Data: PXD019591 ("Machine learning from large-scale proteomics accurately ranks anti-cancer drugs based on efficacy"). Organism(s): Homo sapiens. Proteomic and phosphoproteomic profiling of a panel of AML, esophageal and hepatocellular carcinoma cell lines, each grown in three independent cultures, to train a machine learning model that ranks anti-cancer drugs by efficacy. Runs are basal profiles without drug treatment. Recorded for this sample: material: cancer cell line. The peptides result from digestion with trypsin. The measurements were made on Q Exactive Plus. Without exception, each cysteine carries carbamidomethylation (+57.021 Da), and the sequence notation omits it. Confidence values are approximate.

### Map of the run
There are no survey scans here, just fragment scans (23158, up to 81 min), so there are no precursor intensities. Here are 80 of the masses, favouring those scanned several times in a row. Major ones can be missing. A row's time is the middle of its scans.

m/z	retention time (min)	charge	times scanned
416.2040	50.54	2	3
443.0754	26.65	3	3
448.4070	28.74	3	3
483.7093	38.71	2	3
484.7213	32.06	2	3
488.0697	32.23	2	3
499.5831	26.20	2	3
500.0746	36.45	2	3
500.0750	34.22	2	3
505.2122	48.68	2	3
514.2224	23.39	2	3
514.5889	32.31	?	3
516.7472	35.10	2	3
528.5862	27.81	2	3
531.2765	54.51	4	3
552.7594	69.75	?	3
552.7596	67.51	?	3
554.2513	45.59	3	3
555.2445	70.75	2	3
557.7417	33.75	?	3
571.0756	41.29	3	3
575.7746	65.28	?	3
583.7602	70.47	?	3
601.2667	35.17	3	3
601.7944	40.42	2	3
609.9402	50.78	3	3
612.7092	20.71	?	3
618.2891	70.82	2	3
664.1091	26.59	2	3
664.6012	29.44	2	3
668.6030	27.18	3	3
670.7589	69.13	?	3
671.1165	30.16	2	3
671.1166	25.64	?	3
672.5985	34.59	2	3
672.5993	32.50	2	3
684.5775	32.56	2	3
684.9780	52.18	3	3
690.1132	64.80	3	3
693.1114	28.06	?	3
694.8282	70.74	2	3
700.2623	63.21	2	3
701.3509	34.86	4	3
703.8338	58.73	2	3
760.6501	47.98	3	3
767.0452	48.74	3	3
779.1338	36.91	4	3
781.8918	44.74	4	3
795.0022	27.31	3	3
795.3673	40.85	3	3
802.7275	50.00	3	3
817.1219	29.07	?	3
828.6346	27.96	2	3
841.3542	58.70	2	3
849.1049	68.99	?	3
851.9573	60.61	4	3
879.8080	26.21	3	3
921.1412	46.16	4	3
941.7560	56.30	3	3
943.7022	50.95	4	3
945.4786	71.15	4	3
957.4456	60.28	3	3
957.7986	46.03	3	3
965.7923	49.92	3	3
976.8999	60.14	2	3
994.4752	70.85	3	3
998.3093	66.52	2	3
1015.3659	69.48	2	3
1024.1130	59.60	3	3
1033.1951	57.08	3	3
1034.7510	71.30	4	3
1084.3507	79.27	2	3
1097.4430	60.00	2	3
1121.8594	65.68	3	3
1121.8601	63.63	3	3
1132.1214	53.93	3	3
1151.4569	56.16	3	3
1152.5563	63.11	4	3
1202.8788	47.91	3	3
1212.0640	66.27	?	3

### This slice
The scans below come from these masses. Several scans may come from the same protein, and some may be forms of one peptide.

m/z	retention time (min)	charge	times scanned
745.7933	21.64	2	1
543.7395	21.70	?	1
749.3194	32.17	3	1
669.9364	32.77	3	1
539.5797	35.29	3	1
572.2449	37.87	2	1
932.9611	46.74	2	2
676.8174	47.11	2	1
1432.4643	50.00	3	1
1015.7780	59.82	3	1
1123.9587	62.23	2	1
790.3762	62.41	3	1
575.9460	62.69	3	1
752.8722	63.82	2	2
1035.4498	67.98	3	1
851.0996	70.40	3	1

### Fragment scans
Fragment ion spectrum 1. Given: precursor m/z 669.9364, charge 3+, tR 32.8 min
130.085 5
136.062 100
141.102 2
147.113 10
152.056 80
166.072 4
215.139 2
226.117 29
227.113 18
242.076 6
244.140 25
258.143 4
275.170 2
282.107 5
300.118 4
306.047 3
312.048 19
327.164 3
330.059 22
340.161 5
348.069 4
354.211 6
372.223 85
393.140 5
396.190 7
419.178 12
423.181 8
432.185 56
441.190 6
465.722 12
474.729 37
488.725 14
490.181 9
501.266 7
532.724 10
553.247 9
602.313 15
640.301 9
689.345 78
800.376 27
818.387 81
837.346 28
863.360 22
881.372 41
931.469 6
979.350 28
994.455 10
Peaks accounted for:
m/z 147.113: y1 +K
m/z 275.170: y2 +Q
m/z 372.223: y3 +P
m/z 501.266: y4 +E
m/z 602.313: y5 +T
m/z 689.345: y6 +S
m/z 818.387: y7 +E
m/z 931.469: y8 +I
m/z 244.140: b2 +SR
m/z 130.085: y1-NH3
m/z 258.143: y2-NH3
m/z 354.211: y3-H2O
m/z 800.376: y7-H2O
m/z 227.113: b2-NH3
m/z 640.301: b6-H3PO4
m/z 979.350: b9-H3PO4
m/z 490.181: b9-H3PO4 2+
m/z 226.117: int. PQ
Rank 1: SRPTS(+79.97)EGS(+79.97)DIESTEPQK, probability 55%; else SRPT(+79.97)SEGS(+79.97)DIESTEPQK, probability 40%
Same sequence; the site is what is uncertain.
Source protein: La-related protein 7 (LARP7, Q4G0J3)

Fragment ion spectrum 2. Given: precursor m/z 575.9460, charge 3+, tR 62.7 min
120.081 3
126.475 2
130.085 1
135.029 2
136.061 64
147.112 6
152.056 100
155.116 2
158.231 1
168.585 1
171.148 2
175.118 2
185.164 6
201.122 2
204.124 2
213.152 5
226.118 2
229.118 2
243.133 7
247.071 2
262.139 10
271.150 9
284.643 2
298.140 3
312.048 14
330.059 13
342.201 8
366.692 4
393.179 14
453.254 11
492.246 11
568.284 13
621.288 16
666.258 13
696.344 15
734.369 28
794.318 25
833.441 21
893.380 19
Peaks accounted for:
m/z 147.112: y1 +K
m/z 262.139: y2 +D
m/z 393.179: y3 +M
m/z 492.246: y4 +V
m/z 621.288: y5 +E
m/z 734.369: y6 +L
m/z 833.441: y7 +V
m/z 271.150: b2 +RN
m/z 666.258: b5 +S(+79.97)LD
m/z 794.318: b6 +Q
m/z 893.380: b7 +V
m/z 130.085: y1-NH3
m/z 453.254: b4-H3PO4
m/z 568.284: b5-H3PO4
m/z 284.643: b5-H3PO4 2+
m/z 696.344: b6-H3PO4
m/z 201.122: int. LD-CO
m/z 229.118: int. LD
m/z 243.133: int. LE
m/z 247.071: int. MD
m/z 342.201: int. VLE
Rank 1: RNS(+79.97)LDQVVLEVMDK, probability 99%
Source protein: Protein TESPA1 (TESPA1, A2RU30)

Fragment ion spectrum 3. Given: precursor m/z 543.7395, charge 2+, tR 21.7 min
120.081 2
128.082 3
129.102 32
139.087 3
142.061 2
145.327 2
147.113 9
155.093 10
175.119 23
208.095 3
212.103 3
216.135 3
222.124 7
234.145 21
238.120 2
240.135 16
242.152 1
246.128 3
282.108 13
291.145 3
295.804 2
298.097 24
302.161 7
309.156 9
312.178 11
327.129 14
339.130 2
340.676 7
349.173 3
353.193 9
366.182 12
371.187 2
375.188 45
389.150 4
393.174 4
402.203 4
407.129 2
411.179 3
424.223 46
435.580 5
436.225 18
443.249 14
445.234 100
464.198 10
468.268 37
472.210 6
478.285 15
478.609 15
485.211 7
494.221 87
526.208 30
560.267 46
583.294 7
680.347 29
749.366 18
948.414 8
Peaks accounted for:
m/z 175.119: y1 +R
m/z 312.178: y2 +H
m/z 468.268: y4 +GV
m/z 583.294: y5 +D
m/z 680.347: y6 +P
m/z 340.676: y6 2+
m/z 240.135: b2 +(-17.03)-QK
m/z 407.129: b3 +S(+79.97)
m/z 749.366: y7-H3PO4
m/z 375.188: y7-H3PO4 2+
m/z 222.124: b2-H2O
m/z 309.156: b3-H3PO4
Rank 1: (-17.03)-QKS(+79.97)PDGVHR, probability 99%
Source protein: Histone-lysine N-methyltransferase 2B (KMT2B, Q9UMN6)

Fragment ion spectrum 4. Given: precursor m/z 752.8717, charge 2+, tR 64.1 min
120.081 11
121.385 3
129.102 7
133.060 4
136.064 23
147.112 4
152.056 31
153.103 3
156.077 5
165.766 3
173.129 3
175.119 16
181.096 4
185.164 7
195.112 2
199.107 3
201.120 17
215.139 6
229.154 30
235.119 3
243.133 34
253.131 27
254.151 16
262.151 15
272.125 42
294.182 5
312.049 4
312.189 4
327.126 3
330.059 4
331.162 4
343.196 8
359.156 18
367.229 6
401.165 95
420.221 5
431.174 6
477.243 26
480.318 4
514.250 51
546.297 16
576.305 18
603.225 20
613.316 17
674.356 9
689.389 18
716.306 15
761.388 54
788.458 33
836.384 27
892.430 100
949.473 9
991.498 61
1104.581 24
Peaks accounted for:
m/z 175.119: y1 +R
m/z 262.151: y2 +S
m/z 546.297: y5 +ANV
m/z 674.356: y6 +Q
m/z 761.388: y7 +S
m/z 892.430: y8 +M
m/z 991.498: y9 +V
m/z 1104.581: y10 +L
m/z 272.125: b2 +(+43.01)-DI
m/z 401.165: b3 +E
m/z 514.250: b4 +L
m/z 613.316: b5 +V
m/z 215.139: int. IE-CO
m/z 243.133: int. IE
Rank 1: (+43.01)-DIELVMSQANVSR, probability 85%
Source protein: Nascent polypeptide-associated complex subunit alpha (NACA, Q13765)

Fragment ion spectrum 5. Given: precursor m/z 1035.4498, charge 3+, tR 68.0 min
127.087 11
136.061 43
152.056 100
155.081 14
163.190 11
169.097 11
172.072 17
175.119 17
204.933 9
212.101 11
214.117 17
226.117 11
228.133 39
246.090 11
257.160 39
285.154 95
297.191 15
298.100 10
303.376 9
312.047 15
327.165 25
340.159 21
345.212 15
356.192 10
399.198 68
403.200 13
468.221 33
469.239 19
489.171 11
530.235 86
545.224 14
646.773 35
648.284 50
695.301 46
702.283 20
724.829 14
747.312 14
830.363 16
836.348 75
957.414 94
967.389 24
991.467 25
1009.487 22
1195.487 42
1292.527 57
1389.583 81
Peaks accounted for:
m/z 175.119: y1 +R
m/z 403.200: y3 +NN
m/z 648.284: y5 +NM
m/z 836.348: y7 +GM
m/z 967.389: y8 +M
m/z 1195.487: y10 +PM
m/z 1292.527: y11 +P
m/z 646.773: y11 2+
m/z 1389.583: y12 +P
m/z 695.301: y12 2+
m/z 957.414: y18 2+
m/z 172.072: b2 +(+43.01)-GA
m/z 285.154: b3 +I
m/z 399.198: b4 +N
m/z 257.160: a3
m/z 127.087: int. GP-CO
m/z 155.081: int. GP
m/z 169.097: int. PA
m/z 226.117: int. PAG
m/z 228.133: int. IN
m/z 246.090: int. MN
m/z 340.159: int. PAGN
m/z 468.221: int. PAGNQ
Rank 1: (+43.01)-GAINM(+15.99)GDAFSPAPAGNQGPPPMMGMNMNNR, probability 20%; else (+43.01)-GAINMGDAFSP(+15.99)APAGNQGPPPMMGMNMNNR, probability 15%
Same sequence; the site is what is uncertain.
Source protein: Paraspeckle component 1 (PSPC1, Q8WXF1), if the peptide is right

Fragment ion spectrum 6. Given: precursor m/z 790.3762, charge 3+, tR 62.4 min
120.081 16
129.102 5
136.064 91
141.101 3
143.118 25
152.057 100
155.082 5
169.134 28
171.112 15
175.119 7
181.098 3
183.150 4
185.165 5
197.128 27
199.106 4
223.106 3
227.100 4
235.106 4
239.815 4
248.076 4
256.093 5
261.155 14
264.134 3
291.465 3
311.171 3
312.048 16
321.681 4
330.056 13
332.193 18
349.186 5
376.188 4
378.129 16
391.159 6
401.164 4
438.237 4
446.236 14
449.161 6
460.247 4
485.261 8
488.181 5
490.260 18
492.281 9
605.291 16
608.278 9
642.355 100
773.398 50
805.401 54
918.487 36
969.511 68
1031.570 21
Peaks accounted for:
m/z 261.155: y3 +GGK
m/z 332.193: y4 +A
m/z 446.236: y5 +N
m/z 642.355: y7 +PV
m/z 321.681: y7 2+
m/z 773.398: y8 +M
m/z 969.511: y10 +PV
m/z 485.261: y10 2+
m/z 129.102: y1-H2O
m/z 256.093: b3-H2O
m/z 311.171: int. PVN
Rank 1: EGSYSSLS(+79.97)PPTLTPVMPVNAGGK, probability 30%; else EGSYSSLSPPTLT(+79.97)PVMPVNAGGK, probability 10%; else EGSYSS(+79.97)LSPPTLTPVMPVNAGGK, probability 10%; else EGSYS(+79.97)SLSPPTLTPVMPVNAGGK, probability 10%
Same sequence; the site is what is uncertain.
Source protein: Probable JmjC domain-containing histone demethylation protein 2C (JMJD1C, Q15652), if the peptide is right

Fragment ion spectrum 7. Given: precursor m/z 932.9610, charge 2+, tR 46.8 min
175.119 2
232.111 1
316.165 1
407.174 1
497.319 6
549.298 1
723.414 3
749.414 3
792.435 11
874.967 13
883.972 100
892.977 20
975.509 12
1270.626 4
Peaks accounted for:
m/z 175.119: y1 +R
m/z 549.298: y5
m/z 749.414: y7 +SL
m/z 975.509: y9 +PE
m/z 497.319: b5
m/z 723.414: b7 +PE
m/z 1270.626: y12-H3PO4
m/z 792.435: b8-H3PO4
m/z 883.972: precursor-H3PO4 2+
Rank 1: LGGLRPES(+79.97)PESLTSVSR, probability 90%
Source protein: Coiled-coil domain-containing protein 86 (CCDC86, Q9H6F5)

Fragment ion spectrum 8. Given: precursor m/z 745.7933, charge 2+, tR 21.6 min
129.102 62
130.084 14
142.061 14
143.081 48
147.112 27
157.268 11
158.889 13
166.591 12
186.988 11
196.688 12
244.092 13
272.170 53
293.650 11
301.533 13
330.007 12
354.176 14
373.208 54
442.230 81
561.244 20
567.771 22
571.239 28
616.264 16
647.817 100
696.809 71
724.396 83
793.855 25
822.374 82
Peaks accounted for:
m/z 147.112: y1 +K
m/z 373.208: y3 +PE
m/z 822.374: y7
m/z 143.081: b2 +AA
m/z 129.102: y1-H2O
m/z 130.084: y1-NH3
m/z 442.230: y4-H3PO4
m/z 724.396: y7-H3PO4
m/z 561.244: y10-H3PO4 2+
m/z 571.239: b6-H3PO4
m/z 696.809: precursor-H3PO4 2+
Rank 1: AAESET(+79.97)PGKS(+79.97)PEK, probability 70%; else AAES(+79.97)ETPGKS(+79.97)PEK, probability 25%
Same sequence; the site is what is uncertain.
Source protein: Ribosomal L1 domain-containing protein 1 (RSL1D1, O76021)

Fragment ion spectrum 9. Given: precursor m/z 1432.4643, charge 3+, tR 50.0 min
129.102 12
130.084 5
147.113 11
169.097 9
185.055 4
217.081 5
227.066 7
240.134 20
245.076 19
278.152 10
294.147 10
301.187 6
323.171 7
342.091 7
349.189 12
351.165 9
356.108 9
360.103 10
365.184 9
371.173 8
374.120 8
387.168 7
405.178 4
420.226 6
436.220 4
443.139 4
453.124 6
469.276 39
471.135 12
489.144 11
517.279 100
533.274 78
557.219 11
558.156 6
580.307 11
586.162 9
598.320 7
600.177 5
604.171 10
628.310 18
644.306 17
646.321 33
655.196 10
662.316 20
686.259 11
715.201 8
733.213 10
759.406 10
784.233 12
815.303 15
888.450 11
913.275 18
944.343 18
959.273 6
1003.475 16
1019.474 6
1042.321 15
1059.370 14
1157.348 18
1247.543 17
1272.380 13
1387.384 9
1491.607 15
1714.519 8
Peaks accounted for:
m/z 147.113: y1 +K
m/z 294.147: y2 +M(+15.99)
m/z 365.184: y3 +A
m/z 436.220: y4 +A
m/z 533.274: y5 +P
m/z 662.316: y6 +E
m/z 1019.474: y9 +DEI
m/z 655.196: b5
m/z 784.233: b6 +E
m/z 913.275: b7 +E
m/z 1042.321: b8 +E
m/z 1157.348: b9 +D
m/z 1272.380: b10 +D
m/z 129.102: y1-H2O
m/z 130.084: y1-NH3
m/z 301.187: y3-CH4SO
m/z 469.276: y5-CH4SO
m/z 598.320: y6-CH4SO
m/z 644.306: y6-H2O
m/z 240.134: b2-H2O
m/z 557.219: b5-H3PO4
m/z 686.259: b6-H3PO4
m/z 815.303: b7-H3PO4
m/z 944.343: b8-H3PO4
m/z 1059.370: b9-H3PO4
m/z 1714.519: b14-H3PO4
m/z 169.097: int. PA
m/z 217.081: int. ED-CO
m/z 227.066: int. ED-H2O
m/z 245.076: int. ED
m/z 342.091: int. EDD-H2O
m/z 356.108: int. DEE-H2O
m/z 360.103: int. EDD
m/z 374.120: int. DEE
m/z 387.168: int. PAAM(+15.99)
m/z 489.144: int. EEDD
Rank 1: KEDS(+79.97)DEEEDDDS(+79.97)EEDEEDDEDEDEDEDEIEPAAM(+15.99)K, probability 90%
Source protein: Nucleolin (NCL, P19338)

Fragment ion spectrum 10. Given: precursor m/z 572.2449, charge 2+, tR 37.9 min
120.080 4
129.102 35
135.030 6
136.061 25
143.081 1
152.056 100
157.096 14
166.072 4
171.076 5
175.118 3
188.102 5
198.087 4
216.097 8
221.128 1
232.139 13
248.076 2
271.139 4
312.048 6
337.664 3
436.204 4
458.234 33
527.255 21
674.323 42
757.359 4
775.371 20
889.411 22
Peaks accounted for:
m/z 175.118: y1 +R
m/z 232.139: y2 +G
m/z 458.234: y4 +PE
m/z 157.096: b2 +GV
m/z 271.139: b3 +N
m/z 527.255: y5-H3PO4
m/z 674.323: y6-H3PO4
m/z 337.664: y6-H3PO4 2+
m/z 775.371: y7-H3PO4
m/z 889.411: y8-H3PO4
m/z 129.102: a2
m/z 188.102: int. NT-CO
m/z 198.087: int. NT-H2O
m/z 216.097: int. NT
m/z 120.080: immonium F
Rank 1: GVNTFS(+79.97)PEGR, probability 99%
Source protein: Proteasome subunit alpha type-5 (PSMA5, P28066)

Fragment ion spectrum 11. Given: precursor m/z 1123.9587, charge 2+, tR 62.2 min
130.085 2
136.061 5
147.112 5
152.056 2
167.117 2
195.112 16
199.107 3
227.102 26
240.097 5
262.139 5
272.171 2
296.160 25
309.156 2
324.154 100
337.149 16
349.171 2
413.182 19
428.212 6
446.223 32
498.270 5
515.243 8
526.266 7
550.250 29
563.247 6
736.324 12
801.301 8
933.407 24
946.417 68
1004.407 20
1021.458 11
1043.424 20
Peaks accounted for:
m/z 147.112: y1 +K
m/z 262.139: y2 +D
m/z 349.171: y3 +S
m/z 446.223: y4 +P
m/z 801.301: y7 +STS(+79.97)
m/z 1004.407: y18 2+
m/z 240.097: b2 +(-17.03)-QQ
m/z 337.149: b3 +P
m/z 563.247: b5 +PE
m/z 130.085: y1-NH3
m/z 428.212: y4-H2O
m/z 515.243: y5-H3PO4
m/z 309.156: a3
m/z 324.154: int. PPE
m/z 413.182: int. PEW
m/z 526.266: int. PEWI
m/z 550.250: int. PPEPE
m/z 736.324: int. PPEPEW
Rank 1: (-17.03)-QQPPEPEWIGDGESTS(+79.97)PSDK, probability 85%
Source protein: ATP-binding cassette sub-family F member 1 (ABCF1, Q8NE71)

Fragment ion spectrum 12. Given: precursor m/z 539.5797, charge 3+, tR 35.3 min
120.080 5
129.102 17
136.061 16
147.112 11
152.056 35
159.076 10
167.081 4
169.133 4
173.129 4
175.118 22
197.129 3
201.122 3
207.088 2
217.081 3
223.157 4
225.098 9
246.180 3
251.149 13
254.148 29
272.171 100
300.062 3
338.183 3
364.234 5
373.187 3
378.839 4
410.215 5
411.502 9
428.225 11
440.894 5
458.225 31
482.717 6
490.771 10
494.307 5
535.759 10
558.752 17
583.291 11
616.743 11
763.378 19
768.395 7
Peaks accounted for:
m/z 175.118: y1 +R
m/z 272.171: y2 +P
m/z 616.743: y10 2+
m/z 159.076: b2 +AS
m/z 428.225: y4-H3PO4
m/z 763.378: y7-H3PO4
m/z 254.148: b3-H2O
m/z 173.129: int. SL-CO
m/z 201.122: int. SL
m/z 207.088: int. HS-H2O
m/z 223.157: int. LH-CO
m/z 225.098: int. HS
m/z 251.149: int. LH
m/z 338.183: int. LHS
m/z 364.234: int. LLH
Rank 1: ASLLHSM(+15.99)PTHSS(+79.97)PR, probability 75%; else ASLLHSM(+15.99)PT(+79.97)HSSPR, probability 5%; else ASLLHSM(+15.99)PTHS(+79.97)SPR, probability 5%
Same sequence; the site is what is uncertain.
Source protein: CLIP-associating protein 2 (CLASP2, O75122)

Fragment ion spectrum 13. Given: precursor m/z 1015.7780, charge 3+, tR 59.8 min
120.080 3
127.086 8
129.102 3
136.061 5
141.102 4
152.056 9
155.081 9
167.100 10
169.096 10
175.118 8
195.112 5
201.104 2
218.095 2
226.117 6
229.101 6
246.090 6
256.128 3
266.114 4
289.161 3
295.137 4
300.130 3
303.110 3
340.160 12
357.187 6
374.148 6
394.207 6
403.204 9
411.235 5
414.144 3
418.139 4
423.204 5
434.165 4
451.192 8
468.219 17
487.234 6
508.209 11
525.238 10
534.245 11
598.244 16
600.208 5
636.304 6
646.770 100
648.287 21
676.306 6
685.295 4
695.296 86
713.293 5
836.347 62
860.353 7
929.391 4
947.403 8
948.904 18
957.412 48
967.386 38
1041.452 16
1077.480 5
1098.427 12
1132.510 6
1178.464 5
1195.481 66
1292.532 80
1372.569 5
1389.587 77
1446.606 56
Peaks accounted for:
m/z 175.118: y1 +R
m/z 289.161: y2 +N
m/z 403.204: y3 +N
m/z 534.245: y4 +M
m/z 648.287: y5 +N
m/z 836.347: y7 +GM
m/z 967.386: y8 +M
m/z 1098.427: y9 +M
m/z 1195.481: y10 +P
m/z 598.244: y10 2+
m/z 1292.532: y11 +P
m/z 646.770: y11 2+
m/z 1389.587: y12 +P
m/z 695.296: y12 2+
m/z 1446.606: y13 +G
m/z 957.412: y18 2+
m/z 1041.452: y20 2+ +PA
m/z 487.234: b5
m/z 1132.510: b12
m/z 1178.464: y10-NH3
m/z 1372.569: y12-NH3
m/z 948.904: y18-NH3 2+
m/z 713.293: b8-NH3
m/z 860.353: b9-NH3
m/z 127.086: int. GP-CO
m/z 141.102: int. PA-CO
m/z 155.081: int. GP
m/z 169.096: int. PA
m/z 195.112: int. PP
m/z 201.104: int. PM-CO
m/z 218.095: int. NM-CO
m/z 226.117: int. PAG
m/z 229.101: int. PM
m/z 246.090: int. NM
m/z 256.128: int. SPA
m/z 300.130: int. GNQ
m/z 303.110: int. NMG
m/z 340.160: int. PAGN
m/z 394.207: int. PAPAG
m/z 418.139: int. NMGD
m/z 423.204: int. PPPM
m/z 468.219: int. PAGNQ
m/z 525.238: int. PAGNQG
m/z 120.080: immonium F
Rank 1: GAINMGDAFSPAPAGNQGPPPMMGMNMNNR, probability 99%
Source protein: Paraspeckle component 1 (PSPC1, Q8WXF1)

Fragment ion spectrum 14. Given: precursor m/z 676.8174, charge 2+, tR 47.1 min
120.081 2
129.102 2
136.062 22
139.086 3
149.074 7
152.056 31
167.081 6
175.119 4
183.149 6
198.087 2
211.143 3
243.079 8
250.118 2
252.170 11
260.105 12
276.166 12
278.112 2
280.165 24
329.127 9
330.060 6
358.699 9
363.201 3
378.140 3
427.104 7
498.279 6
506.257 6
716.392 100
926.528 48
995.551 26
Peaks accounted for:
m/z 175.119: y1 +R
m/z 276.166: y2 +T
m/z 506.257: y4 +TE
m/z 716.392: y6 +PL
m/z 358.699: y6 2+
m/z 926.528: y8 +PI
m/z 260.105: b2 +MQ
m/z 427.104: b3 +S(+79.97)
m/z 995.551: y9-H3PO4
m/z 498.279: y9-H3PO4 2+
m/z 243.079: b2-NH3
m/z 329.127: b3-H3PO4
m/z 183.149: int. PI-CO
m/z 211.143: int. PI
m/z 378.140: int. S(+79.97)PI
Rank 1: MQS(+79.97)PIPLTETR, probability 99%
Source protein: Cytoplasmic tRNA 2-thiolation protein 2 (CTU2, Q2VPK5)

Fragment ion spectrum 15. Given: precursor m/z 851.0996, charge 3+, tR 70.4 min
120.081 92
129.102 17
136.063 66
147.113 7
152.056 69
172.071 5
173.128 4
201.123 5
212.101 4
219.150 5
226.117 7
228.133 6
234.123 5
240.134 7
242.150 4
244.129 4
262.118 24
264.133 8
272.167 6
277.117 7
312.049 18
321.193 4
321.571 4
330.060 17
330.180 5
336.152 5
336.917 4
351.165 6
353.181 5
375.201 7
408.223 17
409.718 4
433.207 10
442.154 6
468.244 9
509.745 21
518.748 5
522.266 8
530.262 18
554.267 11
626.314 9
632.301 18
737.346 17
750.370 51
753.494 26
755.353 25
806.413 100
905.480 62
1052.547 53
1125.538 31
Peaks accounted for:
m/z 147.113: y1 +K
m/z 408.223: y3 +FN
m/z 522.266: y4 +N
m/z 375.201: y6 2+ +NL
m/z 806.413: y7 +G
m/z 905.480: y8 +V
m/z 1052.547: y9 +F
m/z 240.134: b2 +(-17.03)-QK
m/z 468.244: b4 +VE
m/z 626.314: b6 +GT
m/z 755.353: b7 +E
m/z 1125.538: b11
m/z 750.370: b14 2+ +FNL
m/z 129.102: y1-H2O
m/z 244.129: y2-NH3
m/z 321.193: b3-H2O
m/z 737.346: b7-H2O
m/z 518.748: b10-H2O 2+
m/z 554.267: b11-H2O 2+
m/z 172.071: int. GN
m/z 228.133: int. NL
m/z 234.123: int. FN-CO
m/z 262.118: int. FN
m/z 632.301: int. PTTAFN
m/z 120.081: immonium F
Rank 1: (-17.03)-QKVEGTEPTTAFNLFVGNLNFNK, probability 99%
Source protein: Nucleolin (NCL, P19338)

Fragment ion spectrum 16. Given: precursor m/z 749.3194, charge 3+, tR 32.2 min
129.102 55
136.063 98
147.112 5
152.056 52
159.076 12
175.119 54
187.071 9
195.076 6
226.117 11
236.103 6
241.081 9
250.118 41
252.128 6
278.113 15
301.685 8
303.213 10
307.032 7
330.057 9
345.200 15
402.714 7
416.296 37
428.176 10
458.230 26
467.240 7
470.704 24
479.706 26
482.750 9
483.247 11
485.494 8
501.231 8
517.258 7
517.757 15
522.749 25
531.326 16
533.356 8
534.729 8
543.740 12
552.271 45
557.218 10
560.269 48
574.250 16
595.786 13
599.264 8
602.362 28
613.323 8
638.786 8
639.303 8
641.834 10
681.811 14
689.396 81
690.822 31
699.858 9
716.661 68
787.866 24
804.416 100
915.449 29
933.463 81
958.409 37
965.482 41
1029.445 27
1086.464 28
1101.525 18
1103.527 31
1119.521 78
Peaks accounted for:
m/z 175.119: y1 +R
m/z 303.213: y2 +K
m/z 416.296: y3 +L
m/z 531.326: y4 +D
m/z 602.362: y5 +A
m/z 301.685: y5 2+
m/z 689.396: y6 +S
m/z 345.200: y6 2+
m/z 804.416: y7 +D
m/z 402.714: y7 2+
m/z 933.463: y8 +E
m/z 467.240: y8 2+
m/z 1119.521: y10 +GE
m/z 560.269: y10 2+
m/z 595.786: y11 2+ +A
m/z 639.303: y12 2+ +S
m/z 958.409: y17 2+
m/z 574.250: b5
m/z 915.449: y8-H2O
m/z 458.230: y8-H2O 2+
m/z 522.749: y9-H2O 2+
m/z 1101.525: y10-H2O
m/z 787.866: y15-H3PO4 2+
m/z 226.117: b2-H2O
m/z 428.176: b4-NH3
m/z 557.218: b5-NH3
m/z 479.706: b9-H3PO4 2+
m/z 1029.445: b10-H3PO4
m/z 1086.464: b11-H3PO4
m/z 543.740: b11-H3PO4 2+
m/z 716.661: precursor-H3PO4 3+
m/z 159.076: int. SA
m/z 187.071: int. GE
Rank 1: KDSNELS(+79.97)DSAGEEDSADLKR, probability 95%; else KDSNELSDS(+79.97)AGEEDSADLKR, probability 5%
Same sequence; the site is what is uncertain.
Source protein: ATPase MORC2 (MORC2, Q9Y6X9)

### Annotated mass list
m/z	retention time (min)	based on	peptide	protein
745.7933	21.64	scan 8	AAESET(+79.97)PGKS(+79.97)PEK (site uncertain)	RSL1D1
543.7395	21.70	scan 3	(-17.03)-QKS(+79.97)PDGVHR	KMT2B
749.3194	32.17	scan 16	KDSNELS(+79.97)DSAGEEDSADLKR (site uncertain)	MORC2
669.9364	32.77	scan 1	SRPTS(+79.97)EGS(+79.97)DIESTEPQK (site uncertain)	LARP7
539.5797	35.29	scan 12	ASLLHSM(+15.99)PTHSS(+79.97)PR (site uncertain)	CLASP2
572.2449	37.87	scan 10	GVNTFS(+79.97)PEGR	PSMA5
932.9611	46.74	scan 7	LGGLRPES(+79.97)PESLTSVSR	CCDC86
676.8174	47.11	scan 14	MQS(+79.97)PIPLTETR	CTU2
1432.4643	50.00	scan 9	KEDS(+79.97)DEEEDDDS(+79.97)EEDEEDDEDEDEDEDEIEPAAM(+15.99)K	NCL
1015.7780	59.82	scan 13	GAINMGDAFSPAPAGNQGPPPMMGMNMNNR	PSPC1
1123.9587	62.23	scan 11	(-17.03)-QQPPEPEWIGDGESTS(+79.97)PSDK	ABCF1
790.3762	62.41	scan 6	EGSYSSLS(+79.97)PPTLTPVMPVNAGGK (only a guess)	JMJD1C, if the peptide is right
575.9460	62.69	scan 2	RNS(+79.97)LDQVVLEVMDK	TESPA1
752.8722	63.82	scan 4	(+43.01)-DIELVMSQANVSR	NACA
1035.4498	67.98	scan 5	(+43.01)-GAINM(+15.99)GDAFSPAPAGNQGPPPMMGMNMNNR (only a guess)	PSPC1, if the peptide is right
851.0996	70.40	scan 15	(-17.03)-QKVEGTEPTTAFNLFVGNLNFNK	NCL

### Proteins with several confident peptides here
- Scans 9 and 15: 2 peptides of Nucleolin (NCL, P19338). These scans cover residues 142-176 and 296-318 of its 710 residues.